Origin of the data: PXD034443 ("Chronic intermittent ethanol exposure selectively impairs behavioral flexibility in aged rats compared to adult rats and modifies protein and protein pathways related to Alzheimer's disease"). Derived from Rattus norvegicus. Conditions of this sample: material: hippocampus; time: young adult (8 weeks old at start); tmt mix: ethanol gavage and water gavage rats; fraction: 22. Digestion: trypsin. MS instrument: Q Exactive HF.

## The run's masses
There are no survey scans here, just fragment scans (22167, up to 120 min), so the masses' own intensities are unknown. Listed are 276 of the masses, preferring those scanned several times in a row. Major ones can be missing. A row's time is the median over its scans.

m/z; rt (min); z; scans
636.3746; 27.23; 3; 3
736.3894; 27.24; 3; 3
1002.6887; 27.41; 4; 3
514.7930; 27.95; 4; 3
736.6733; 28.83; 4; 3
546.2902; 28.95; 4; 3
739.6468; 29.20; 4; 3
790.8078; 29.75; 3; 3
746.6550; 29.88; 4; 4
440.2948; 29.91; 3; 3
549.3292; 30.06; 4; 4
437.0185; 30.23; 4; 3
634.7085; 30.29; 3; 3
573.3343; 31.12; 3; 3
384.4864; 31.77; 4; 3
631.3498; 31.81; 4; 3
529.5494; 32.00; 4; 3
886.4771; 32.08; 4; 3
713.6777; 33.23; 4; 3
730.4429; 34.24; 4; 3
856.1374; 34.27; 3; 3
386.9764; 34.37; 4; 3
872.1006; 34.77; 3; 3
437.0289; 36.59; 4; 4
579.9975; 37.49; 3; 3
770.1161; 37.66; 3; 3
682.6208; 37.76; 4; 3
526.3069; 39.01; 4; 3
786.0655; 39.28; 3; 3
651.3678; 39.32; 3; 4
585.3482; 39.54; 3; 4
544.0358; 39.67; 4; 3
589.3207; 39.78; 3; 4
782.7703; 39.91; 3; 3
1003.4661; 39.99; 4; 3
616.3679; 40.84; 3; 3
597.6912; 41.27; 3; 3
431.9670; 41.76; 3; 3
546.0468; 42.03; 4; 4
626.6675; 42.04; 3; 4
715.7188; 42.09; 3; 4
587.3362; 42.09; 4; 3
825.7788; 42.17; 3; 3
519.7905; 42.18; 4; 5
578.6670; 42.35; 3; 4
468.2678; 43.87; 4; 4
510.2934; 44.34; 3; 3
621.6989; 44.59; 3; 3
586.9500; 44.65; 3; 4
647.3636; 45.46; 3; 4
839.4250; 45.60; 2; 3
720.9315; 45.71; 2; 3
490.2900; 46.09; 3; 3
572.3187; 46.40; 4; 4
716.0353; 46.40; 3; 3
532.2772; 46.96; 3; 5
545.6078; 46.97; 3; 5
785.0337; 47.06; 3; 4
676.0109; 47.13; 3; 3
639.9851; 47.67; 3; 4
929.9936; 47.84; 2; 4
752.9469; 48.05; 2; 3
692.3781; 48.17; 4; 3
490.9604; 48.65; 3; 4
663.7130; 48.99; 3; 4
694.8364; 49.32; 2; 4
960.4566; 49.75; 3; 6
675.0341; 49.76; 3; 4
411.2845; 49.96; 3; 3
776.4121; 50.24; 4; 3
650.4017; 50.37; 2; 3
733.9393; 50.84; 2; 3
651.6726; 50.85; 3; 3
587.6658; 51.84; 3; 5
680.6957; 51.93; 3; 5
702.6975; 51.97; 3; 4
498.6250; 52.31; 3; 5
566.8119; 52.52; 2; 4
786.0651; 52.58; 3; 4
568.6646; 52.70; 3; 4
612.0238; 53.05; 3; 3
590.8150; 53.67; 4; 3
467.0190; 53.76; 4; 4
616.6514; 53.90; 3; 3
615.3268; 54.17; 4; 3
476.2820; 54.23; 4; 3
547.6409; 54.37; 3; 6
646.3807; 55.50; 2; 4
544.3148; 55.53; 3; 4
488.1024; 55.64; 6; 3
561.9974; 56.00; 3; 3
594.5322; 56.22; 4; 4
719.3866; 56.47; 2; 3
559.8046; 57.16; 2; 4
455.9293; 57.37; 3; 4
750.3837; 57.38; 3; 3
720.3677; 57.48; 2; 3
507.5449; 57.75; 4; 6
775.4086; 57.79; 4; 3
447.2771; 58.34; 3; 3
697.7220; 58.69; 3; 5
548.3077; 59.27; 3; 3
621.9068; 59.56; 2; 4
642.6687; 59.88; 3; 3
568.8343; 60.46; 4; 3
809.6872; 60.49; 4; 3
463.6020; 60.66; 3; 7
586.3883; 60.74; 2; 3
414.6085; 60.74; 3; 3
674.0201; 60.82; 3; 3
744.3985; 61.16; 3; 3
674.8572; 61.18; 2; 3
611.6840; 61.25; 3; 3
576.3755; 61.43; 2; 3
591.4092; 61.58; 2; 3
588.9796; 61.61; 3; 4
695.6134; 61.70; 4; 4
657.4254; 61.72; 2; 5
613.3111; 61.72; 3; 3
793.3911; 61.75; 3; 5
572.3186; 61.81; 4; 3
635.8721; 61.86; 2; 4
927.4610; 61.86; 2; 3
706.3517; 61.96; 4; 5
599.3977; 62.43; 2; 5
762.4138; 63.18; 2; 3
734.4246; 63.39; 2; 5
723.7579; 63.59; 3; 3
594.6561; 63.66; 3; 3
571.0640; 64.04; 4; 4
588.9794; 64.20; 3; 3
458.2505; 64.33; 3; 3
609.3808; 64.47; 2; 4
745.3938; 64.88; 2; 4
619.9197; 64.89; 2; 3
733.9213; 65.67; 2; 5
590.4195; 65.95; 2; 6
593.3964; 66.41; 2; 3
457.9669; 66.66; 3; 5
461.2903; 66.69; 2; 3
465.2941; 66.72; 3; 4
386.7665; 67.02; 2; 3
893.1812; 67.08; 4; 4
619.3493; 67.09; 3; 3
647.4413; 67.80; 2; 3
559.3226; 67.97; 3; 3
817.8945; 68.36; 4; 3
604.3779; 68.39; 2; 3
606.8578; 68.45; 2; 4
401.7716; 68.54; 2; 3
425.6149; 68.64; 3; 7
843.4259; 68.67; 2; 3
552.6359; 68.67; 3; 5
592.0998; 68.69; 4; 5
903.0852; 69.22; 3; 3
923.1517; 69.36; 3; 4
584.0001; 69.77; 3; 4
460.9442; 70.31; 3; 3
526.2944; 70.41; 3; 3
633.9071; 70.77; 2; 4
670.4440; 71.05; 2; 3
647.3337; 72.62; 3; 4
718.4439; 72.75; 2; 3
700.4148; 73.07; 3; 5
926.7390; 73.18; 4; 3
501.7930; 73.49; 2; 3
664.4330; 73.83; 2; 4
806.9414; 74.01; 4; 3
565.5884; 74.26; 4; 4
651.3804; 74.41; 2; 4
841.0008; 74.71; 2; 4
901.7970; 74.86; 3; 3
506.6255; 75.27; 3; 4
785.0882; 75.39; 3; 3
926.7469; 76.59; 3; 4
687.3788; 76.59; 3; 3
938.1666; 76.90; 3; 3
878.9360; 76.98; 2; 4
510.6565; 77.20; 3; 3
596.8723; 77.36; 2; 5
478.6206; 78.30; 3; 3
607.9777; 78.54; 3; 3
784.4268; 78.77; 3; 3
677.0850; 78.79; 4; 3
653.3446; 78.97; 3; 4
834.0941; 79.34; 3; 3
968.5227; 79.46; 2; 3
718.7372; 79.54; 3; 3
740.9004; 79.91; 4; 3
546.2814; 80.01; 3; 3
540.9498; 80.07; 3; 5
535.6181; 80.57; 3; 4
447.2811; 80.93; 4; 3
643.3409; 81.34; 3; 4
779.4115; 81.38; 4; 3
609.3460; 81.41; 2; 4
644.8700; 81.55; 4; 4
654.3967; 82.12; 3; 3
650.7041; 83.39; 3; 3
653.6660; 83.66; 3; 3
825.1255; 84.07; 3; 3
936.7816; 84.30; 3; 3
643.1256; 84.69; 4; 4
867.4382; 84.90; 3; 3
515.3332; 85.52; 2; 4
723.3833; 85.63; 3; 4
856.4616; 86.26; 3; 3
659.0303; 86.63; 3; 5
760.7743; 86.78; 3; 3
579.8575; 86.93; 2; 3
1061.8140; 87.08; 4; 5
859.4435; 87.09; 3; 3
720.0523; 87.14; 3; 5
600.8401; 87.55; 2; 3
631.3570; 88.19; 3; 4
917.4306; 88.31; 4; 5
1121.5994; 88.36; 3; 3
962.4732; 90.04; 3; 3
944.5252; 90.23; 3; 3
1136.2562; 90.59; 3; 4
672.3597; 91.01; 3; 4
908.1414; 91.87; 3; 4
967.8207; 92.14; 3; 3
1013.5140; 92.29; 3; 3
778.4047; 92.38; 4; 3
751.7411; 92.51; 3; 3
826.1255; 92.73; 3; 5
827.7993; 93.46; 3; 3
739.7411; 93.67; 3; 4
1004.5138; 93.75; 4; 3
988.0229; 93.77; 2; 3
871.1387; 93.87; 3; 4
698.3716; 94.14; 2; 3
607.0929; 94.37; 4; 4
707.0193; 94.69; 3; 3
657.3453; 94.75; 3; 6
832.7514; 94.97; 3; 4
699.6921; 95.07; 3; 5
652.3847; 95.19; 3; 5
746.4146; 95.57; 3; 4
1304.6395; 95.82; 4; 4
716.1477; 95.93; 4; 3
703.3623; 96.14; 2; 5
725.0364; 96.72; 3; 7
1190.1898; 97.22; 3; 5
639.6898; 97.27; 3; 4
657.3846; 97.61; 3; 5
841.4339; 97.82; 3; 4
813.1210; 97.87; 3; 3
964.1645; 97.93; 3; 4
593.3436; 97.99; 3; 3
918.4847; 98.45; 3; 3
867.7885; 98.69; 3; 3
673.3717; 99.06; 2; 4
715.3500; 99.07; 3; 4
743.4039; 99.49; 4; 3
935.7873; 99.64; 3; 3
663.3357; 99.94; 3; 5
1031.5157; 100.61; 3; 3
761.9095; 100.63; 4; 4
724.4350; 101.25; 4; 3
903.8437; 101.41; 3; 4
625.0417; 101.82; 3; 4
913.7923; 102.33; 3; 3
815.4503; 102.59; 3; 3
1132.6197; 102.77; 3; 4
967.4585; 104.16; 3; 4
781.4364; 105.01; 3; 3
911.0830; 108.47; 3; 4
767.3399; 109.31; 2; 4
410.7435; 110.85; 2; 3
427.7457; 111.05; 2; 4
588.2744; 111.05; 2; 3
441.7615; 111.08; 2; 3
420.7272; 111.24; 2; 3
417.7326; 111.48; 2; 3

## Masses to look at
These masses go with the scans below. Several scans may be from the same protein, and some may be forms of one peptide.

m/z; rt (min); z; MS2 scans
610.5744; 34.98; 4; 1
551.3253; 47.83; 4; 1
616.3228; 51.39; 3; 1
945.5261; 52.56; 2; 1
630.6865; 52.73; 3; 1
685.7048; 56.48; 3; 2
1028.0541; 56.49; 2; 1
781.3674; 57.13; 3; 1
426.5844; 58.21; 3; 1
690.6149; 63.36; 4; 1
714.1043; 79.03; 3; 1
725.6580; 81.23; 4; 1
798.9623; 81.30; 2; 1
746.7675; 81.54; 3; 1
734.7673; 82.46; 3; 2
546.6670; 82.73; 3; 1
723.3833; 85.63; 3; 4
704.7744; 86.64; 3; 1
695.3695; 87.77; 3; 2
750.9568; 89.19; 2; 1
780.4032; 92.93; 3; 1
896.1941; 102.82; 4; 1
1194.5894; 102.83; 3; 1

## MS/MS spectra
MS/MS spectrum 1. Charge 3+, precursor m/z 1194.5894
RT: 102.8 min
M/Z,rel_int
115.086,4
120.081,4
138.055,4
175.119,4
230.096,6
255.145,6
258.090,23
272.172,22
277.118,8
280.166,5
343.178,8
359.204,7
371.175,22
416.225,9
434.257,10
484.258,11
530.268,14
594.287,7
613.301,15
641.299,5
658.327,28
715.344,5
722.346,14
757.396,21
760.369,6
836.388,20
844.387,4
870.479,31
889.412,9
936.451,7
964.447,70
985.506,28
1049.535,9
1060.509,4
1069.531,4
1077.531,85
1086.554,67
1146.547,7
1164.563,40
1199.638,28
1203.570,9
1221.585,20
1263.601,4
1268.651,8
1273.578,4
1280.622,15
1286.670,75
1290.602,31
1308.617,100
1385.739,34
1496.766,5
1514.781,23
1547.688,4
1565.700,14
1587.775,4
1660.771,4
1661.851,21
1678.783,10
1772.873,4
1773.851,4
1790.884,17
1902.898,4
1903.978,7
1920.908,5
Sequence: (+304.21)-EC(+57.02)QNQISGSPC(+57.02)ILEFEVSITDLVQNGSPR
Certainty: 0.99
Source protein: Protocadherin 1 (Pcdh1, A0A8I5XVV3)
Matched peaks:
- y1+, 175.119
- y2+, 272.172
- y3+, 359.204
- y4+, 416.225
- y5+, 530.268
- y6+, 658.327
- y7+, 757.396
- y8+, 870.479
- y9+, 985.506
- y10+, 1086.554
- y11+, 1199.638
- y12+, 1286.670
- y13+, 1385.739
- y14+, 1514.781
- y15+, 1661.851
- y16+, 1790.884
- y17+, 1903.978
- b1+, 434.257
- b2+, 594.287
- b3+, 722.346
- b4+, 836.388
- b5+, 964.447
- b6+, 1077.531
- b7+, 1164.563
- b8+, 1221.585
- b9+, 1308.617
- b11+, 1565.700
- b12+, 1678.783
- b14+, 1920.908
- y2-NH3+, 255.145
- y6-NH3+, 641.299
- y10-NH3+, 1069.531
- y12-H2O+, 1268.651
- y14-H2O+, 1496.766
- y16-H2O+, 1772.873
- b6-NH3+, 1060.509
- b7-H2O+, 1146.547
- b8-H2O+, 1203.570
- b9-H2O+, 1290.602
- b11-H2O+, 1547.688
- b12-H2O+, 1660.771
- b13-H2O+, 1773.851
- b14-H2O+, 1902.898
- a5+, 936.451
- a6+, 1049.535
- a9+, 1280.622
- internal PC(+57.02)-CO, 230.096
- internal PC(+57.02), 258.090
- internal EF, 277.118
- internal PC(+57.02)I, 371.175
- internal PC(+57.02)IL, 484.258
- internal PC(+57.02)ILE, 613.301
- internal PC(+57.02)ILEF, 760.369
- Imm-F, 120.081

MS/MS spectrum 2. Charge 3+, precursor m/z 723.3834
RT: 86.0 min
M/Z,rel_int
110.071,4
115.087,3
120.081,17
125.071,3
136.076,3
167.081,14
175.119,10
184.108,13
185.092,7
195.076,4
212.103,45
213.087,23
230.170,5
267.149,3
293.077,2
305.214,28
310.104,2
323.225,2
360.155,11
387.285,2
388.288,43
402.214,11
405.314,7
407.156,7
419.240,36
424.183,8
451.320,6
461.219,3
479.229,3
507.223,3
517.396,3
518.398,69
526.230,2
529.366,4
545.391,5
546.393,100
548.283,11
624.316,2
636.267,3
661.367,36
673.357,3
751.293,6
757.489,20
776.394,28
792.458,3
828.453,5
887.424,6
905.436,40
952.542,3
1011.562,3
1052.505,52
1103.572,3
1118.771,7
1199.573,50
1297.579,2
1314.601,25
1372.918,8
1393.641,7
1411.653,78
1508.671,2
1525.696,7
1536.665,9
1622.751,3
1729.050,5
Sequence: (+304.21)-KIPNPDFFEDLEPFR
Certainty: 0.90
Other contenders: K(+304.21)IPNPDFFEDLEPFR (0.05)
The doubt is over which residue is modified.
Source protein: Calnexin (Canx, P35565)
Matched peaks for the leading candidate:
- y1+, 175.119
- y3+, 419.240
- y4+, 548.283
- y5+, 661.367
- y6+, 776.394
- y7+, 905.436
- y8+, 1052.505
- y9+, 1199.573
- y10+, 1314.601
- y11+, 1411.653
- y12+, 1525.696
- y13+, 1622.751
- b2+, 546.393
- b4+, 757.489
- y3-NH3+, 402.214
- y7-H2O+, 887.424
- y10-NH3+, 1297.579
- y11-H2O+, 1393.641
- y12-NH3+, 1508.671
- b2-NH3+, 529.366
- b6-NH3+, 952.542
- a1+, 405.314
- a2+, 518.398
- internal PN-CO, 184.108
- internal PD-CO, 185.092
- internal PN, 212.103
- internal PD, 213.087
- internal PDF, 360.155
- internal PNPD, 424.183
- internal PDFF, 507.223
- internal PDFFE, 636.267
- internal PDFFED, 751.293
- Imm-F, 120.081
- intact tag, 305.214

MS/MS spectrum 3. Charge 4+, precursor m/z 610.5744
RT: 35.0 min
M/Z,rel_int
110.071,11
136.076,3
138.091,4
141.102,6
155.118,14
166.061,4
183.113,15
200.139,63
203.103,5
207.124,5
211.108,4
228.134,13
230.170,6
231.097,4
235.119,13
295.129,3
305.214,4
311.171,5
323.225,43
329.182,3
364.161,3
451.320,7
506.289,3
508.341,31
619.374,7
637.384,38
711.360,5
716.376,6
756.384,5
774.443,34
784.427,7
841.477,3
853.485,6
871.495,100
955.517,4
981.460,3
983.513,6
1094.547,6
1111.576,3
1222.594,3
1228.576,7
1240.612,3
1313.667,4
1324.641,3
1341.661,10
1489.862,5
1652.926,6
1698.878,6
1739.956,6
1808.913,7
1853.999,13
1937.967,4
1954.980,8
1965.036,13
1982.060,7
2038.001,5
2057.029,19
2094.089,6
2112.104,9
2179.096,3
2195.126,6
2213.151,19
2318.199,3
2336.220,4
Sequence: (+304.21)-NLTEQNSYSNIPHEGK(+304.21)
Certainty: 0.90
Source protein: Family with sequence similarity 120 member A (Fam120a, D4AB03)
Matched peaks:
- y1+, 451.320
- y2+, 508.341
- y3+, 637.384
- y4+, 774.443
- y5+, 871.495
- b9+, 1341.661
- y3-H2O+, 619.374
- y5-H2O+, 853.485
- b9-NH3+, 1324.641
- a9+, 1313.667
- internal PHE, 364.161
- Imm-H, 110.071
- Imm-Y, 136.076
- intact tag, 305.214

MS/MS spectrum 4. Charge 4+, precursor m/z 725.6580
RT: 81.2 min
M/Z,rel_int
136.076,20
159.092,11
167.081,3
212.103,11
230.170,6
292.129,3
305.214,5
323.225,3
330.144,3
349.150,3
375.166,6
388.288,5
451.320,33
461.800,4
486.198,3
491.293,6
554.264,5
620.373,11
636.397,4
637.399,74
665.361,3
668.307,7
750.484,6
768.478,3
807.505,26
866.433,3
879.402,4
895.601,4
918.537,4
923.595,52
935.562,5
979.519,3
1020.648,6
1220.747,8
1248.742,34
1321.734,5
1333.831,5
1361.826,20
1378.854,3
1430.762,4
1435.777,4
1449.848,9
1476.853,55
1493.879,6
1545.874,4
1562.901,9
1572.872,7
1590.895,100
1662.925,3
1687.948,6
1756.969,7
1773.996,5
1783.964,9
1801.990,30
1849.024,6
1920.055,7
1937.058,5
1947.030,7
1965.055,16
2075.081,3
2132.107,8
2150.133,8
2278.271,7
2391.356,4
Sequence: (+304.21)-WK(+304.21)PPMIDNPNYQGIWK(+304.21)
Certainty: 0.99
Source protein: Calnexin (Canx, P35565)
Matched peaks:
- y1+, 451.320
- y2+, 637.399
- y3+, 750.484
- y4+, 807.505
- y5+, 935.562
- b1+, 491.293
- b2+, 923.595
- b3+, 1020.648
- b5+, 1248.742
- b6+, 1361.826
- b7+, 1476.853
- b8+, 1590.895
- b9+, 1687.948
- b10+, 1801.990
- b11+, 1965.055
- b13+, 2150.133
- y2-NH3+, 620.373
- y5-NH3+, 918.537
- b8-H2O+, 1572.872
- b11-H2O+, 1947.030
- b13-H2O+, 2132.107
- a2+, 895.601
- a5+, 1220.747
- a6+, 1333.831
- a8+, 1562.901
- a10+, 1773.996
- a11+, 1937.058
- internal NP, 212.103
- internal YQ, 292.129
- internal YQG, 349.150
- internal PNY, 375.166
- internal PPMID, 554.264
- internal PPMIDN, 668.307
- Imm-Y, 136.076
- Imm-W, 159.092
- intact tag, 305.214

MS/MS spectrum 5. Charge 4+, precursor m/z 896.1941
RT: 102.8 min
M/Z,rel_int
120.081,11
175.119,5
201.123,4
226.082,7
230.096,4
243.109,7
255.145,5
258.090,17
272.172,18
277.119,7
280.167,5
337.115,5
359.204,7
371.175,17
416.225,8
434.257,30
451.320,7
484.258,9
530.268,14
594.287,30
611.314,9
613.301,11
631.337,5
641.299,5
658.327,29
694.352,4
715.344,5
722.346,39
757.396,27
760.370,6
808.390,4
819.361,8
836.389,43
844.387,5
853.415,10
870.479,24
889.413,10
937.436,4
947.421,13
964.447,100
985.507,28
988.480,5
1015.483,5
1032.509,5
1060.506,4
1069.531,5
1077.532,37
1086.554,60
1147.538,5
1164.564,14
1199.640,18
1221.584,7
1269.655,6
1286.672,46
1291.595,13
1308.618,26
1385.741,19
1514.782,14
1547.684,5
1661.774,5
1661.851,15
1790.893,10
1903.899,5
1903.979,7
The same neutral mass as scan 1, at another charge and at about the same time. The peaks in common include scan 1's y10+, y11+, y12+, y13+, y14+, y15+, y16+ and y17+.
Sequence: (+304.21)-EC(+57.02)QNQISGSPC(+57.02)ILEFEVSITDLVQNGSPR
Certainty: 0.99
Source protein: Protocadherin 1 (Pcdh1, A0A8I5XVV3)
Matched peaks:
- y1+, 175.119
- y2+, 272.172
- y3+, 359.204
- y4+, 416.225
- y5+, 530.268
- y6+, 658.327
- y7+, 757.396
- y8+, 870.479
- y9+, 985.507
- y10+, 1086.554
- y11+, 1199.640
- y12+, 1286.672
- y13+, 1385.741
- y14+, 1514.782
- y15+, 1661.851
- y16+, 1790.893
- y17+, 1903.979
- b1+, 434.257
- b2+, 594.287
- b3+, 722.346
- b4+, 836.389
- b5+, 964.447
- b6+, 1077.532
- b7+, 1164.564
- b8+, 1221.584
- b9+, 1308.618
- y2-NH3+, 255.145
- y6-NH3+, 641.299
- y10-NH3+, 1069.531
- y12-NH3+, 1269.655
- b4-NH3+, 819.361
- b5-NH3+, 947.421
- b6-NH3+, 1060.506
- b7-NH3+, 1147.538
- b9-NH3+, 1291.595
- b11-H2O+, 1547.684
- b14-NH3+, 1903.899
- a3+, 694.352
- a4+, 808.390
- internal IS, 201.123
- internal PC(+57.02)-CO, 230.096
- internal QN, 243.109
- internal PC(+57.02), 258.090
- internal EF, 277.119
- internal PC(+57.02)I, 371.175
- internal PC(+57.02)IL, 484.258
- internal PC(+57.02)ILE, 613.301
- internal PC(+57.02)ILEF, 760.370
- Imm-F, 120.081

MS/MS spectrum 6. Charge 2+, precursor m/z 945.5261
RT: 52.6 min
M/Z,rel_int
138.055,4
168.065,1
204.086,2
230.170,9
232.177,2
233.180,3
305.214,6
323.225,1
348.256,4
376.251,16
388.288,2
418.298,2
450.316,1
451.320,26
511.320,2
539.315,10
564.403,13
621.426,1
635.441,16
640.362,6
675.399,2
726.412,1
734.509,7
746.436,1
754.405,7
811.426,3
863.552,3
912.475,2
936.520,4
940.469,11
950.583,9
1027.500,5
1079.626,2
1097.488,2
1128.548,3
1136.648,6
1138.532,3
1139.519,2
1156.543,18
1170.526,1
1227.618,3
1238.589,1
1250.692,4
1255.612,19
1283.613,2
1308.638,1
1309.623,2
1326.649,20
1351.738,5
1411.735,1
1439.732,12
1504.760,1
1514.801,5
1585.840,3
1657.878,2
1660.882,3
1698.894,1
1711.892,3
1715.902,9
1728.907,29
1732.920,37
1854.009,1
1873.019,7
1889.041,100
Sequence: (+304.21)-AYTNGESEVAIK(+304.21)
Certainty: 0.99
Source protein: Sodium/potassium/calcium exchanger 3 (Slc24a3, Q9EPQ0)
Matched peaks:
- y1+, 451.320
- y2+, 564.403
- y3+, 635.441
- y4+, 734.509
- y5+, 863.552
- y6+, 950.583
- y7+, 1079.626
- y8+, 1136.648
- y9+, 1250.692
- y10+, 1351.738
- y11+, 1514.801
- b1+, 376.251
- b2+, 539.315
- b3+, 640.362
- b4+, 754.405
- b5+, 811.426
- b6+, 940.469
- b7+, 1027.500
- b8+, 1156.543
- b9+, 1255.612
- b10+, 1326.649
- b11+, 1439.732
- b8-H2O+, 1138.532
- b8-NH3+, 1139.519
- b9-NH3+, 1238.589
- b10-H2O+, 1308.638
- b10-NH3+, 1309.623
- a1+, 348.256
- a2+, 511.320
- a4+, 726.412
- a6+, 912.475
- a8+, 1128.548
- a9+, 1227.618
- a11+, 1411.735
- prec-H2O++, 936.520
- intact tag, 305.214

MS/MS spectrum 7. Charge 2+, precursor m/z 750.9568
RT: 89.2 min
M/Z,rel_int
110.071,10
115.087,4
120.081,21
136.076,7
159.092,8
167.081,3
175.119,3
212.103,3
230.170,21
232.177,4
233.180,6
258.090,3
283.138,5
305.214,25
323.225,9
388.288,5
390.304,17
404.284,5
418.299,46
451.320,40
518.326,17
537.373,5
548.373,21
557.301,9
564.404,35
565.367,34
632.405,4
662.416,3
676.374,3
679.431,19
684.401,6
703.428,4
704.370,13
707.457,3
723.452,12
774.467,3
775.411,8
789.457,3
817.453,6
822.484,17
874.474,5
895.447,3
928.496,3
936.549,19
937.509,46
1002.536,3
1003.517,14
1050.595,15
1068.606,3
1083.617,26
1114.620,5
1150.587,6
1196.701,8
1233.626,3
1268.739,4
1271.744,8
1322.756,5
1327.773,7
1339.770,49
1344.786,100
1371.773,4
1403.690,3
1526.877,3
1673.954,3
Sequence: (+304.21)-LFWADLK(+304.21)
Certainty: 0.90
Source protein: Transferrin receptor protein 1 (Tfrc, Q99376)
Matched peaks:
- y1+, 451.320
- y2+, 564.404
- y3+, 679.431
- y5+, 936.549
- y6+, 1083.617
- b1+, 418.299
- b2+, 565.367
- b4+, 822.484
- b5+, 937.509
- b6+, 1050.595
- a1+, 390.304
- a2+, 537.373
- a3+, 723.452
- Imm-F, 120.081
- Imm-W, 159.092
- intact tag, 305.214

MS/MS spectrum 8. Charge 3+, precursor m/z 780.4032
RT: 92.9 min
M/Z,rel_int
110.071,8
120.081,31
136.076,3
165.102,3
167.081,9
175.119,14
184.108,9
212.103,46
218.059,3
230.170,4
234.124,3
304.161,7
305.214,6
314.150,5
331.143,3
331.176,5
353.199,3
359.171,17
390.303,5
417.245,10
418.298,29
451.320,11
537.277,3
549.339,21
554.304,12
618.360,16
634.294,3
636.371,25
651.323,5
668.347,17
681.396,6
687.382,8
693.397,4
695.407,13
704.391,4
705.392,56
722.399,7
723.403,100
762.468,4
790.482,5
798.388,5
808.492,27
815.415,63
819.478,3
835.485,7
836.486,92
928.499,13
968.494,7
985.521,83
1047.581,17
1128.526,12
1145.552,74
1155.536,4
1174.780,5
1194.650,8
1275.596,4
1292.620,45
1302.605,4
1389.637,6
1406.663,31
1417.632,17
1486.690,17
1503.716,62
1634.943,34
Sequence: (+304.21)-LMSSLPNFC(+57.02)GIFNHLER
Certainty: 0.99
Source protein: KH domain-containing RNA-binding protein QKI (Qki, Q91XU1)
Matched peaks:
- y1+, 175.119
- y2+, 304.161
- y3+, 417.245
- y4+, 554.304
- y5+, 668.347
- y6+, 815.415
- y7+, 928.499
- y8+, 985.521
- y9+, 1145.552
- y10+, 1292.620
- y11+, 1406.663
- y12+, 1503.716
- b1+, 418.298
- b2+, 549.339
- b3+, 636.371
- b4+, 723.403
- b5+, 836.486
- b7+, 1047.581
- b8+, 1194.650
- y4-NH3+, 537.277
- y5-NH3+, 651.323
- y6-NH3+, 798.388
- y8-NH3+, 968.494
- y9-NH3+, 1128.526
- y10-NH3+, 1275.596
- y11-NH3+, 1389.637
- y12-NH3+, 1486.690
- b3-H2O+, 618.360
- b4-H2O+, 705.392
- a1+, 390.303
- a4+, 695.407
- a5+, 808.492
- internal PN-CO, 184.108
- internal PN, 212.103
- internal C(+57.02)G, 218.059
- internal C(+57.02)GI, 331.143
- internal PNF, 359.171
- Imm-H, 110.071
- Imm-F, 120.081
- intact tag, 305.214

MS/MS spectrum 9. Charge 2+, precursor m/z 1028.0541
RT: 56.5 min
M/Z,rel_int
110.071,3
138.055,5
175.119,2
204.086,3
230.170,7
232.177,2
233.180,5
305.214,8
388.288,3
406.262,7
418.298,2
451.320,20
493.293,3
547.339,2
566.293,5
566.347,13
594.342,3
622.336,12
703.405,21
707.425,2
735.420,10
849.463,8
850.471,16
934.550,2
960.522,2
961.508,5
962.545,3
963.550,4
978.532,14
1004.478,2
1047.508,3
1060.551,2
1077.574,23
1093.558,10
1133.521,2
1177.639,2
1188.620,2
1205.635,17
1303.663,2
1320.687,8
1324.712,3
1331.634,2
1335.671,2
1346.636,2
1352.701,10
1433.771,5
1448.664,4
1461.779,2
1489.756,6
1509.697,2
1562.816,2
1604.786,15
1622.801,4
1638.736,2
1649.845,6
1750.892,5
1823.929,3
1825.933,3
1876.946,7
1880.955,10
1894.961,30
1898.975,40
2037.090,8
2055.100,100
Sequence: (+304.21)-TSELNLDQFHDK(+304.21)
Certainty: 0.99
Source protein: Calnexin (Canx, P35565)
Matched peaks:
- y1+, 451.320
- y2+, 566.347
- y3+, 703.405
- y4+, 850.471
- y5+, 978.532
- y6+, 1093.558
- y8+, 1320.687
- y9+, 1433.771
- y10+, 1562.816
- y11+, 1649.845
- b1+, 406.262
- b2+, 493.293
- b3+, 622.336
- b4+, 735.420
- b5+, 849.463
- b6+, 962.545
- b7+, 1077.574
- b8+, 1205.635
- b9+, 1352.701
- b10+, 1489.756
- b11+, 1604.786
- y5-H2O+, 960.522
- y5-NH3+, 961.508
- y8-NH3+, 1303.663
- b7-NH3+, 1060.551
- b9-NH3+, 1335.671
- a3+, 594.342
- a4+, 707.425
- a6+, 934.550
- a8+, 1177.639
- a9+, 1324.712
- prec+, 2055.100
- Imm-H, 110.071
- intact tag, 305.214
- b6+ M+1, 963.550

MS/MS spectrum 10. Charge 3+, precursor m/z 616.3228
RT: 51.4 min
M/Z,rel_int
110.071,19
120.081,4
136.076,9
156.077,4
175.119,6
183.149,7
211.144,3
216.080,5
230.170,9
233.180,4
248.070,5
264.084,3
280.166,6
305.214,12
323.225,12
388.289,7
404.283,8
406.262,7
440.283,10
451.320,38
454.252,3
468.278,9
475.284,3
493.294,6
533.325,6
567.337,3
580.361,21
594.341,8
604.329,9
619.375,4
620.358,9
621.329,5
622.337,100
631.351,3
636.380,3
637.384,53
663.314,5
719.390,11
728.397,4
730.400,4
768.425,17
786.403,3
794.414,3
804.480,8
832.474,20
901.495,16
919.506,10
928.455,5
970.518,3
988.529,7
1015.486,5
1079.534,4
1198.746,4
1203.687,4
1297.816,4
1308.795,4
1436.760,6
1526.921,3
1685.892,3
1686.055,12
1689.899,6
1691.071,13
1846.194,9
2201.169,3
Sequence: (+304.21)-TSEPLSC(+57.02)MGEK(+304.21)
Certainty: 0.99
Source protein: NAC alpha domain containing (Nacad, A0ABK0L8A8)
Matched peaks:
- y1+, 451.320
- y2+, 580.361
- y3+, 637.384
- y4+, 768.425
- y5+, 928.455
- y6+, 1015.486
- b1+, 406.262
- b2+, 493.294
- b3+, 622.337
- b4+, 719.390
- b5+, 832.474
- b6+, 919.506
- b7+, 1079.534
- y3-H2O+, 619.375
- y3-NH3+, 620.358
- b2-H2O+, 475.284
- b3-H2O+, 604.329
- b6-H2O+, 901.495
- a3+, 594.341
- a5+, 804.480
- internal PL-CO, 183.149
- internal PL, 211.144
- internal SC(+57.02), 248.070
- intact tag, 305.214

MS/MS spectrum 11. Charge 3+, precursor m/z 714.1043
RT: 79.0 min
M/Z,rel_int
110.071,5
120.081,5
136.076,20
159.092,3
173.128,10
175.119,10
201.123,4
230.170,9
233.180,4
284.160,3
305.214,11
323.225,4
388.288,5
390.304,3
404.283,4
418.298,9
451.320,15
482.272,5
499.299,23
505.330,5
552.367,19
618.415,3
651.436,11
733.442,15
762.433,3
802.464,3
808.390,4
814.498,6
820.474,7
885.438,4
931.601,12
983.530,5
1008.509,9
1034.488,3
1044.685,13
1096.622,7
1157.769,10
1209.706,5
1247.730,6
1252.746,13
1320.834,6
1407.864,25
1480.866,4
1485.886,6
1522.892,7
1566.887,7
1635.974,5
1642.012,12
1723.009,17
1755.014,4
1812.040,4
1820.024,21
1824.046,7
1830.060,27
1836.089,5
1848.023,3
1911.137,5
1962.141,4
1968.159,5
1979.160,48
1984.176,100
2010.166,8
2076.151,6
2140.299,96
Sequence: (+304.21)-LSLDSYLLK(+304.21)PVQR
Certainty: 0.99
Source protein: Guanine nucleotide exchange factor DBS (Mcf2l, Q63406)
Matched peaks:
- y1+, 175.119
- y4+, 499.299
- y5+, 931.601
- y6+, 1044.685
- y7+, 1157.769
- y8+, 1320.834
- y9+, 1407.864
- y10+, 1522.892
- y11+, 1635.974
- y12+, 1723.009
- b1+, 418.298
- b2+, 505.330
- b3+, 618.415
- b4+, 733.442
- b5+, 820.474
- b6+, 983.530
- b7+, 1096.622
- b8+, 1209.706
- b9+, 1642.012
- y4-NH3+, 482.272
- b5-H2O+, 802.464
- a1+, 390.304
- prec+, 2140.299
- Imm-Y, 136.076
- intact tag, 305.214

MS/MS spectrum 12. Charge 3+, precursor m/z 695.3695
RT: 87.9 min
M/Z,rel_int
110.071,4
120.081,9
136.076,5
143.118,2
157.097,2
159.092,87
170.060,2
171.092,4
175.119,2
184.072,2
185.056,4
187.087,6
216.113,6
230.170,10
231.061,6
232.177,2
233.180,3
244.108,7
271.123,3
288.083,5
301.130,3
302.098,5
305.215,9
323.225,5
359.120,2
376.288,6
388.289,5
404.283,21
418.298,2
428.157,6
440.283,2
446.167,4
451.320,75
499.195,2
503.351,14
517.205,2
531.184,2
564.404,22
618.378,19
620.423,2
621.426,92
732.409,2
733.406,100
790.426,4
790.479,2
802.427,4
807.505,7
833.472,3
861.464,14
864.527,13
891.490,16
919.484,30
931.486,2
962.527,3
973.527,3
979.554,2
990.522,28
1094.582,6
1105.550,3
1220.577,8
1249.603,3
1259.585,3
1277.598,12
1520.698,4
Sequence: (+304.21)-VVDDWAN(+0.98)DGWGLK(+304.21)
Certainty: 0.99
Source protein: Calnexin (Canx, P35565)
Matched peaks:
- y1+, 451.320
- y2+, 564.404
- y3+, 621.426
- y4+, 807.505
- y5+, 864.527
- y6+, 979.554
- y7+, 1094.582
- b1+, 404.283
- b2+, 503.351
- b3+, 618.378
- b4+, 733.406
- b5+, 919.484
- b6+, 990.522
- b7+, 1105.550
- b8+, 1220.577
- b9+, 1277.598
- b11+, 1520.698
- y4-NH3+, 790.479
- y6-NH3+, 962.527
- b9-H2O+, 1259.585
- a1+, 376.288
- a5+, 891.490
- a9+, 1249.603
- internal GW-CO, 216.113
- internal DD, 231.061
- internal GW, 244.108
- internal N(+0.98)DG, 288.083
- internal GWG, 301.130
- internal AN(+0.98)D, 302.098
- internal AN(+0.98)DG, 359.120
- Imm-W, 159.092
- intact tag, 305.215

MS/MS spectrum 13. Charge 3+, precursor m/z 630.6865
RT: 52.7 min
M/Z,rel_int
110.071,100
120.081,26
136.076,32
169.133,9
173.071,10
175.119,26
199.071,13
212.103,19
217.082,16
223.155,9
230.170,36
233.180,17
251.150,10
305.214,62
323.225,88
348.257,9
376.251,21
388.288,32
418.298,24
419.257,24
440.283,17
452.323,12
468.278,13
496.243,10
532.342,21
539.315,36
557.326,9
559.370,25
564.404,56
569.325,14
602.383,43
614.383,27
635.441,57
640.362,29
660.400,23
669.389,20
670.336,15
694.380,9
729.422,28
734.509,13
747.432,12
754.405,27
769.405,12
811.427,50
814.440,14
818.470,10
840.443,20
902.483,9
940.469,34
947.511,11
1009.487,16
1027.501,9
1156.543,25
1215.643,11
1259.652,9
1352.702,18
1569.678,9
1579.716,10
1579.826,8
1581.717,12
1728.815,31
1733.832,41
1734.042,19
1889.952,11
Same neutral mass as scan 6, at another charge and at about the same time. The peaks in common include that scan's b4+, b5+, b6+, b7+, b8+, y2+, y3+ and y4+.
Sequence: (+304.21)-AYTNGESEVAIK(+304.21)
Certainty: 0.99
Source protein: Sodium/potassium/calcium exchanger 3 (Slc24a3, Q9EPQ0)
Matched peaks:
- y2+, 564.404
- y3+, 635.441
- y4+, 734.509
- b1+, 376.251
- b2+, 539.315
- b3+, 640.362
- b4+, 754.405
- b5+, 811.427
- b6+, 940.469
- b7+, 1027.501
- b8+, 1156.543
- b7-H2O+, 1009.487
- a1+, 348.257
- Imm-Y, 136.076
- intact tag, 305.214

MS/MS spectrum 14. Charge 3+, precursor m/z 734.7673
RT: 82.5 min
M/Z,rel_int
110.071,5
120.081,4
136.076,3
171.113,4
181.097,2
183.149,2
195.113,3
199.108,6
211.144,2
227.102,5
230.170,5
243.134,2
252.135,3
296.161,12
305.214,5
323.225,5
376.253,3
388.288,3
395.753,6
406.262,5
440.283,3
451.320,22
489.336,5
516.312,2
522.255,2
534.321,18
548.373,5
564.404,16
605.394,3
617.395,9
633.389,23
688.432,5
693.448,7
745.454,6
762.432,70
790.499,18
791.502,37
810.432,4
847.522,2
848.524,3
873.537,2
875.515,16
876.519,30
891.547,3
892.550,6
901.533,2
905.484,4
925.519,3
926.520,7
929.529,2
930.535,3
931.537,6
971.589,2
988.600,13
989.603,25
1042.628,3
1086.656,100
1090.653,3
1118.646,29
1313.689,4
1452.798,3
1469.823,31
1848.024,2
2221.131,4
Sequence: (+304.21)-TQVELLEPPTPELK(+304.21)
Certainty: 0.99
Source protein: Glycogen [starch] synthase, muscle (Gys1, A2RRU1)
Matched peaks:
- y1+, 451.320
- y2+, 564.404
- y3+, 693.448
- y4+, 790.499
- y4++, 395.753
- y5+, 891.547
- b1+, 406.262
- b2+, 534.321
- b3+, 633.389
- b4+, 762.432
- b5+, 875.515
- b6+, 988.600
- y5-H2O+, 873.537
- b2-H2O+, 516.312
- a3+, 605.394
- a5+, 847.522
- internal PPT, 296.161
- internal PPTPE, 522.255
- intact tag, 305.214

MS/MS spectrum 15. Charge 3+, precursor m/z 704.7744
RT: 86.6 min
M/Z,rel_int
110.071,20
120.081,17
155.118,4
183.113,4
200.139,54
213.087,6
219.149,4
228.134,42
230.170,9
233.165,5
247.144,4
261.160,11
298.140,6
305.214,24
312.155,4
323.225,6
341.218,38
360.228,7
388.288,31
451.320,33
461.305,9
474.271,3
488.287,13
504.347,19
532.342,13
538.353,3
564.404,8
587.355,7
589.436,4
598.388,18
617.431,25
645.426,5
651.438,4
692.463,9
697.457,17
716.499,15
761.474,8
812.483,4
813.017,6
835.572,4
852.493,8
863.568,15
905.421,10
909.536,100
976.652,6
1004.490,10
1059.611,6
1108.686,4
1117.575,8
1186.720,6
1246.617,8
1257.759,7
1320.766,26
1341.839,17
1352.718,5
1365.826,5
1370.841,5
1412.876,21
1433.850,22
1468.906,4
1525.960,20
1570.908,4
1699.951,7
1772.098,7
Sequence: NILFVIAK(+304.21)PDVFK(+304.21)
Certainty: 0.99
Source protein: NAC alpha domain containing (Nacad, A0ABK0L8A8)
Matched peaks:
- y1+, 451.320
- y2+, 598.388
- y3+, 697.457
- y4+, 812.483
- y5+, 909.536
- y6+, 1341.839
- y7+, 1412.876
- y8+, 1525.960
- y9++, 813.017
- y10+, 1772.098
- b2+, 228.134
- b3+, 341.218
- b4+, 488.287
- b5+, 587.355
- a2+, 200.139
- internal PD, 213.087
- internal FV-CO, 219.149
- internal LF-CO, 233.165
- internal FV, 247.144
- internal LF, 261.160
- internal PDV, 312.155
- internal LFV, 360.228
- internal AK(+304.21), 504.347
- internal IAK(+304.21), 617.431
- internal VIAK(+304.21), 716.499
- Imm-F, 120.081
- intact tag, 305.214

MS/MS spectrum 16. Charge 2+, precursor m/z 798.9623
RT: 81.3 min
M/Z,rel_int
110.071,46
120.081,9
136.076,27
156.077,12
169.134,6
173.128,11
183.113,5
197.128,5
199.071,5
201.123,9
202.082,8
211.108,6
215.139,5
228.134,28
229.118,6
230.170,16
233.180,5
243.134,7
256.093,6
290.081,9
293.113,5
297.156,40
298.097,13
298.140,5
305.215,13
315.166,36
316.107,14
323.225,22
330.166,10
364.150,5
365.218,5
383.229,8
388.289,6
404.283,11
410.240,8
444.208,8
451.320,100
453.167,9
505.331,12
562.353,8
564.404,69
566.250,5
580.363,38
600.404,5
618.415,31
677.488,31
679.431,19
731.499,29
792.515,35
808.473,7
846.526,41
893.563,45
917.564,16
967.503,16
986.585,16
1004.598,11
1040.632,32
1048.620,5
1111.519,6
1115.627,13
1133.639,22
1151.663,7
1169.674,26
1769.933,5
Sequence: LNSIEFTDIIK(+304.21)
Certainty: 0.99
Source protein: Transferrin receptor protein 1 (Tfrc, Q99376)
Matched peaks:
- y1+, 451.320
- y2+, 564.404
- y3+, 677.488
- y4+, 792.515
- y5+, 893.563
- y6+, 1040.632
- y7+, 1169.674
- b2+, 228.134
- b3+, 315.166
- y7-H2O+, 1151.663
- b2-NH3+, 211.108
- b3-H2O+, 297.156
- b3-NH3+, 298.140
- b4-H2O+, 410.240
- internal SI-CO, 173.128
- internal SI-H2O, 183.113
- internal SI, 201.123
- internal NS, 202.082
- internal IE-CO, 215.139
- internal DI, 229.118
- internal IE, 243.134
- internal SIE, 330.166
- internal FTD, 364.150
- internal NSIE, 444.208
- Imm-F, 120.081
- intact tag, 305.215

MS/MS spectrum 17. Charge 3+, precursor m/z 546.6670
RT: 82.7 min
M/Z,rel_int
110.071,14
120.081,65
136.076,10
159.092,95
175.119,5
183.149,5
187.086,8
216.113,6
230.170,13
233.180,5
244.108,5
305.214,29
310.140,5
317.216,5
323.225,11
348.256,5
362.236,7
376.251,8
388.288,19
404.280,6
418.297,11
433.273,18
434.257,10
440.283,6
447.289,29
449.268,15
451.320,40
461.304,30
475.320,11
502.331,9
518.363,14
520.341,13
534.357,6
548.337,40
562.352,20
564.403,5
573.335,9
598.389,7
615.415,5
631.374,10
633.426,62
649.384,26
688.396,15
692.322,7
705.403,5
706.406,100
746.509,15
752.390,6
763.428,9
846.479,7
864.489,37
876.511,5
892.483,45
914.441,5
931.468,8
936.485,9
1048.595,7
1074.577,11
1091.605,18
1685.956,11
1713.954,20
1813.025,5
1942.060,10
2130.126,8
Sequence: (+304.21)-GSLSGWILS(-18.01)K(+304.21)
Certainty: 0.90
Source protein: Calnexin (Canx, P35565)
Matched peaks:
- y1+, 451.320
- y2+, 520.341
- y3+, 633.426
- y3++, 317.216
- y4+, 746.509
- b1+, 362.236
- b2+, 449.268
- b3+, 562.352
- b4+, 649.384
- b5+, 706.406
- b6+, 892.483
- y2-H2O+, 502.331
- y3-H2O+, 615.415
- b4-H2O+, 631.374
- b5-H2O+, 688.396
- a3+, 534.357
- a6+, 864.489
- internal GW-CO, 216.113
- internal GW, 244.108
- Imm-W, 159.092
- intact tag, 305.214

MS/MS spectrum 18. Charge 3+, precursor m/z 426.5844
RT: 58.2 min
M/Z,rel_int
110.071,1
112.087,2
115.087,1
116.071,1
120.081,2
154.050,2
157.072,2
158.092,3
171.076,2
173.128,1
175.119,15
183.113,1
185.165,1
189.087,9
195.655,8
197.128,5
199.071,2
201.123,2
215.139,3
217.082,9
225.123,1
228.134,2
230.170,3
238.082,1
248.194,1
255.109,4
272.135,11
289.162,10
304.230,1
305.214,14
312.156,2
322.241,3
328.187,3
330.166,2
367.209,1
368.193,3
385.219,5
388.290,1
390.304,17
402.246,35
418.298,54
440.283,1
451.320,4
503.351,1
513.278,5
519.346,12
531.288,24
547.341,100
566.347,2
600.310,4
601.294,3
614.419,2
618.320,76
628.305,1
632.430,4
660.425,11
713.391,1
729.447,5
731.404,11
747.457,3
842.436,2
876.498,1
Sequence: (+304.21)-IEISELNR
Certainty: 0.99
Source protein: Keratin, type II cytoskeletal 1 (KRT1, P04264, Homo sapiens) (or a close relative), a common contaminant
Matched peaks:
- y1+, 175.119
- y2+, 289.162
- y3+, 402.246
- y4+, 531.288
- y5+, 618.320
- y6+, 731.404
- b1+, 418.298
- b2+, 547.341
- b3+, 660.425
- b4+, 747.457
- b5+, 876.498
- y1-NH3+, 158.092
- y2-NH3+, 272.135
- y3-NH3+, 385.219
- y4-H2O+, 513.278
- y5-H2O+, 600.310
- y5-NH3+, 601.294
- y6-H2O+, 713.391
- y7-H2O+, 842.436
- b4-H2O+, 729.447
- a1+, 390.304
- a2+, 519.346
- a3+, 632.430
- internal IS-CO, 173.128
- internal IS-H2O, 183.113
- internal SE-CO, 189.087
- internal SE-H2O, 199.071
- internal IS, 201.123
- internal SE, 217.082
- internal LN, 228.134
- internal EIS-H2O, 312.156
- internal EIS, 330.166
- Imm-R-NH3, 112.087
- intact tag, 305.214

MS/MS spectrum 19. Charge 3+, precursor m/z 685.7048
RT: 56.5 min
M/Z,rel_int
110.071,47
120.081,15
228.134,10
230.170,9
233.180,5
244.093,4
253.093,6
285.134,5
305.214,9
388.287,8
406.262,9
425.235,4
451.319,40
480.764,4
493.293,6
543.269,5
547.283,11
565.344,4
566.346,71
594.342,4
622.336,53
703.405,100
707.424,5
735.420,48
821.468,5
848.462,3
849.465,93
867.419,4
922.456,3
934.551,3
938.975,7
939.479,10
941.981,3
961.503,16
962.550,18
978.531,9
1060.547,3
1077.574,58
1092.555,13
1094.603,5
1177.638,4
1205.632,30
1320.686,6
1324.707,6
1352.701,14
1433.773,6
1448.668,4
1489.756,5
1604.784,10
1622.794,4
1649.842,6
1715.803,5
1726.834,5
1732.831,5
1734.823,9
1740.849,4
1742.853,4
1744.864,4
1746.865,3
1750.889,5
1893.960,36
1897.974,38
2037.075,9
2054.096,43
The same neutral mass as scan 9, at another charge and at about the same time. The peaks in common include that scan's b11+, y1+, y2+, y3+, y5+, y8+, y9+ and y11+.
Sequence: (+304.21)-TSELNLDQFHDK(+304.21)
Certainty: 0.99
Source protein: Calnexin (Canx, P35565)
Matched peaks:
- y1+, 451.319
- y2+, 566.346
- y3+, 703.405
- y5+, 978.531
- y6++, 547.283
- y8+, 1320.686
- y9+, 1433.773
- y11+, 1649.842
- b1+, 406.262
- b2+, 493.293
- b3+, 622.336
- b4+, 735.420
- b5+, 849.465
- b6+, 962.550
- b7+, 1077.574
- b8+, 1205.632
- b9+, 1352.701
- b10+, 1489.756
- b11+, 1604.784
- y5-NH3+, 961.503
- y5-H2O++, 480.764
- b7-NH3+, 1060.547
- a3+, 594.342
- a4+, 707.424
- a5+, 821.468
- a6+, 934.551
- a8+, 1177.638
- a9+, 1324.707
- internal LN, 228.134
- internal DQ, 244.093
- internal HD, 253.093
- internal FH, 285.134
- Imm-H, 110.071
- Imm-F, 120.081
- intact tag, 305.214

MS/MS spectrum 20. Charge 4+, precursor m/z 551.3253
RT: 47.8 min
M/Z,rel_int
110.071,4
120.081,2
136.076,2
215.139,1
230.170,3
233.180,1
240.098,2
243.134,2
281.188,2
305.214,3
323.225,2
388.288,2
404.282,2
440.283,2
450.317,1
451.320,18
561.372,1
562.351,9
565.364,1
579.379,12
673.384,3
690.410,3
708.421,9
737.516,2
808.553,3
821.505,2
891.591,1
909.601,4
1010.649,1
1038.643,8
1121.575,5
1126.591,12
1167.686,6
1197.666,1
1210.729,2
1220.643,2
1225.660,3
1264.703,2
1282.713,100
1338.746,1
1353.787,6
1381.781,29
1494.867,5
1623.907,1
Sequence: (+304.21)-K(+304.21)ATEEDVLEQK(+304.21)
Certainty: 0.99
Source protein: Antithrombin-III (rCG_45963, A6ID68)
Matched peaks:
- y1+, 451.320
- y2+, 579.379
- y3+, 708.421
- y4+, 821.505
- b1+, 737.516
- b2+, 808.553
- b3+, 909.601
- b4+, 1038.643
- b5+, 1167.686
- b6+, 1282.713
- b7+, 1381.781
- b8+, 1494.867
- b9+, 1623.907
- y2-NH3+, 562.351
- y3-H2O+, 690.410
- b3-H2O+, 891.591
- b6-H2O+, 1264.703
- a4+, 1010.649
- a7+, 1353.787
- internal LE-CO, 215.139
- internal LE, 243.134
- intact tag, 305.214

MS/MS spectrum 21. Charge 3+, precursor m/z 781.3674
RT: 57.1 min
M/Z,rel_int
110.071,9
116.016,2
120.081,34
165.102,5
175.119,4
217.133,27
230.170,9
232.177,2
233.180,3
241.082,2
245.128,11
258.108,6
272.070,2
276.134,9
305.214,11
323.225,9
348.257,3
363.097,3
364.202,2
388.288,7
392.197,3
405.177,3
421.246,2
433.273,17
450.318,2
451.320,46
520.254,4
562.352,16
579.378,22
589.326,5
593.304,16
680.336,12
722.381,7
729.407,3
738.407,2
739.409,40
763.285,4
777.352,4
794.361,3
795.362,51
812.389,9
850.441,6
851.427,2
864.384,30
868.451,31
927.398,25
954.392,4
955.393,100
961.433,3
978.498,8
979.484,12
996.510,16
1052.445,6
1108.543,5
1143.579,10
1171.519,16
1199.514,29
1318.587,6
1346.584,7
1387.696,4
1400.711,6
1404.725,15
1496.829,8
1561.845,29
Sequence: (+304.21)-QC(+57.02)SDC(+57.02)PFFQEC(+57.02)QK(+304.21)
Certainty: 0.99
Source protein: Guanine nucleotide exchange factor DBS (Mcf2l, Q63406)
Matched peaks:
- y1+, 451.320
- y2+, 579.378
- y3+, 739.409
- y4+, 868.451
- y5+, 996.510
- y6+, 1143.579
- y8+, 1387.696
- b1+, 433.273
- b2+, 593.304
- b3+, 680.336
- b4+, 795.362
- b5+, 955.393
- b6+, 1052.445
- b7+, 1199.514
- b8+, 1346.584
- y2-NH3+, 562.352
- y3-NH3+, 722.381
- y4-H2O+, 850.441
- y4-NH3+, 851.427
- y5-H2O+, 978.498
- y5-NH3+, 979.484
- b4-H2O+, 777.352
- a5+, 927.398
- a7+, 1171.519
- a8+, 1318.587
- internal PF-CO, 217.133
- internal PF, 245.128
- internal QE, 258.108
- internal FQ, 276.134
- internal C(+57.02)SD, 363.097
- internal PFF, 392.197
- internal FQE, 405.177
- internal PFFQ, 520.254
- Imm-F, 120.081
- intact tag, 305.214

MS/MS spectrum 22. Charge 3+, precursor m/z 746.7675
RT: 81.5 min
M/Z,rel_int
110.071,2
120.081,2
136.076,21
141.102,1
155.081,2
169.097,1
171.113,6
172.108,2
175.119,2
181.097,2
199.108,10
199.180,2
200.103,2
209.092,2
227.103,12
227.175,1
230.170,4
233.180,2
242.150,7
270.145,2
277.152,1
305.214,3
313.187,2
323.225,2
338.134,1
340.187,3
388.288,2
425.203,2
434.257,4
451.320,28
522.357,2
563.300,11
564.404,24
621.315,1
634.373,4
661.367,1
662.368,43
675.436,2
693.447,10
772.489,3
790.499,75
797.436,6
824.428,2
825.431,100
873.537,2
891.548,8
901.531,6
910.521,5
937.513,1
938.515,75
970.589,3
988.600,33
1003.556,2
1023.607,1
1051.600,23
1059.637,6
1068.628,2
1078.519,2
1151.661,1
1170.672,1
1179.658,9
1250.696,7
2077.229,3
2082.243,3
Sequence: (+304.21)-EEVYIIQAPTPEIK(+304.21)
Certainty: 0.99
Source protein: Guanine nucleotide exchange factor DBS (Mcf2l, Q63406)
Matched peaks:
- y1+, 451.320
- y2+, 564.404
- y3+, 693.447
- y4+, 790.499
- y5+, 891.548
- y6+, 988.600
- y7+, 1059.637
- b1+, 434.257
- b2+, 563.300
- b3+, 662.368
- b4+, 825.431
- b5+, 938.515
- b6+, 1051.600
- b7+, 1179.658
- b8+, 1250.696
- y3-H2O+, 675.436
- y4-H2O+, 772.489
- y5-H2O+, 873.537
- y6-H2O+, 970.589
- y8-NH3+, 1170.672
- a3+, 634.373
- a4+, 797.436
- a5+, 910.521
- a6+, 1023.607
- a7+, 1151.661
- internal AP-CO, 141.102
- internal AP, 169.097
- internal PT-CO, 171.113
- internal QA-CO, 172.108
- internal PT-H2O, 181.097
- internal PT, 199.108
- internal II-CO, 199.180
- internal QA, 200.103
- internal PE-H2O, 209.092
- internal PE, 227.103
- internal II, 227.175
- internal IQ, 242.150
- internal APT, 270.145
- internal YI, 277.152
- internal IQA, 313.187
- internal PEI, 340.187
- internal PTPE, 425.203
- Imm-Y, 136.076
- intact tag, 305.214

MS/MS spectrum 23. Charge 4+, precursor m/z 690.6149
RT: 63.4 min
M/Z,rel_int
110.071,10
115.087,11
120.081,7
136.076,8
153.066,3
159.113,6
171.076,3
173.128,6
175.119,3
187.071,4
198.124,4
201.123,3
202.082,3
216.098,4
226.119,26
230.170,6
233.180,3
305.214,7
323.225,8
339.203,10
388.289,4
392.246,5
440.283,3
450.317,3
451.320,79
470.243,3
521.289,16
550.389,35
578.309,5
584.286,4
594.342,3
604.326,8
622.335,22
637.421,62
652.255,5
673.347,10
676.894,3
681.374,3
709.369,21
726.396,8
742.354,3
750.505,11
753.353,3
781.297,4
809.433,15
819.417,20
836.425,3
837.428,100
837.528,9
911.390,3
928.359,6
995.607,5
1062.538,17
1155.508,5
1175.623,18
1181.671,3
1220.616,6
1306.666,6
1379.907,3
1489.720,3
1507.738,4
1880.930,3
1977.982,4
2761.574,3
Sequence: (+304.21)-SETSQPQLMNSAGEGTSLSVK(+304.21)
Certainty: 0.99
Source protein: NAC alpha domain containing (Nacad, A0ABK0L8A8)
Matched peaks:
- y1+, 451.320
- y2+, 550.389
- y3+, 637.421
- y4+, 750.505
- y7+, 995.607
- y9+, 1181.671
- b1+, 392.246
- b2+, 521.289
- b3+, 622.335
- b4+, 709.369
- b5+, 837.428
- b7+, 1062.538
- b8+, 1175.623
- b9+, 1306.666
- b11+, 1507.738
- b3-H2O+, 604.326
- b5-H2O+, 819.417
- b11-H2O+, 1489.720
- a3+, 594.342
- a4+, 681.374
- a5+, 809.433
- internal SL-CO, 173.128
- internal GE, 187.071
- internal QP-CO, 198.124
- internal SL, 201.123
- internal NS, 202.082
- internal SQ, 216.098
- internal QP, 226.119
- internal PQL, 339.203
- internal PQLM, 470.243
- internal PQLMN, 584.286
- intact tag, 305.214

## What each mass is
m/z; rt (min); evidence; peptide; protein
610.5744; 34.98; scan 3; (+304.21)-NLTEQNSYSNIPHEGK(+304.21); Fam120a
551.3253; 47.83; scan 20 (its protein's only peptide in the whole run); (+304.21)-K(+304.21)ATEEDVLEQK(+304.21); Antithrombin-III (A6ID68) (rests on one peptide)
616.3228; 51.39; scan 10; (+304.21)-TSEPLSC(+57.02)MGEK(+304.21); Nacad
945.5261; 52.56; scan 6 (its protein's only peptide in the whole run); (+304.21)-AYTNGESEVAIK(+304.21); Slc24a3 (rests on one peptide)
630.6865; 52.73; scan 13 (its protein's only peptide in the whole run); (+304.21)-AYTNGESEVAIK(+304.21); Slc24a3 (rests on one peptide)
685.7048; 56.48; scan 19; (+304.21)-TSELNLDQFHDK(+304.21); Canx
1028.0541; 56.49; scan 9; (+304.21)-TSELNLDQFHDK(+304.21); Canx
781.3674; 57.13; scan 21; (+304.21)-QC(+57.02)SDC(+57.02)PFFQEC(+57.02)QK(+304.21); Mcf2l
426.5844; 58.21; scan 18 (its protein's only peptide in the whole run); (+304.21)-IEISELNR; KRT1 of Homo sapiens (or a close relative), a contaminant (rests on one peptide)
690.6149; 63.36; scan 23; (+304.21)-SETSQPQLMNSAGEGTSLSVK(+304.21); Nacad
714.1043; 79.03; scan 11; (+304.21)-LSLDSYLLK(+304.21)PVQR; Mcf2l
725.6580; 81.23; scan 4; (+304.21)-WK(+304.21)PPMIDNPNYQGIWK(+304.21); Canx
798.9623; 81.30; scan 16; LNSIEFTDIIK(+304.21); Tfrc
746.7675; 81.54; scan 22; (+304.21)-EEVYIIQAPTPEIK(+304.21); Mcf2l
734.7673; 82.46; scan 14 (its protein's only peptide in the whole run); (+304.21)-TQVELLEPPTPELK(+304.21); Gys1 (rests on one peptide)
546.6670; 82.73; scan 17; (+304.21)-GSLSGWILS(-18.01)K(+304.21); Canx
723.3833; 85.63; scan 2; (+304.21)-KIPNPDFFEDLEPFR (site uncertain); Canx
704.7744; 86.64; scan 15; NILFVIAK(+304.21)PDVFK(+304.21); Nacad
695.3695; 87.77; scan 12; (+304.21)-VVDDWAN(+0.98)DGWGLK(+304.21); Canx
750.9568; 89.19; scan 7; (+304.21)-LFWADLK(+304.21); Tfrc
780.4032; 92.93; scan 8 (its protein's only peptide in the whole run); (+304.21)-LMSSLPNFC(+57.02)GIFNHLER; Qki (rests on one peptide)
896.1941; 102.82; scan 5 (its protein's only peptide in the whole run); (+304.21)-EC(+57.02)QNQISGSPC(+57.02)ILEFEVSITDLVQNGSPR; Pcdh1 (rests on one peptide)
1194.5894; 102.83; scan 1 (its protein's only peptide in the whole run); (+304.21)-EC(+57.02)QNQISGSPC(+57.02)ILEFEVSITDLVQNGSPR; Pcdh1 (rests on one peptide)

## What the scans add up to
- Scans 2, 4, 9, 12, 17 and 19: 5 peptides of Calnexin (Canx, P35565). These scans cover residues 79-88, 172-183, 384-399, 402-416 and 447-459 of its 591 residues.
- Scans 7 and 16: 2 peptides of Transferrin receptor protein 1 (Tfrc, Q99376). These scans cover residues 124-130 and 137-147 of its 761 residues.
- Scans 10, 15 and 23: 3 peptides of NAC alpha domain containing (Nacad, A0ABK0L8A8). These scans cover residues 1149-1159, 1228-1248 and 1551-1563 of its 1670 residues.
- Scans 11, 21 and 22: 3 peptides of Guanine nucleotide exchange factor DBS (Mcf2l, Q63406). These scans cover residues 741-753, 759-771 and 921-934 of its 1149 residues.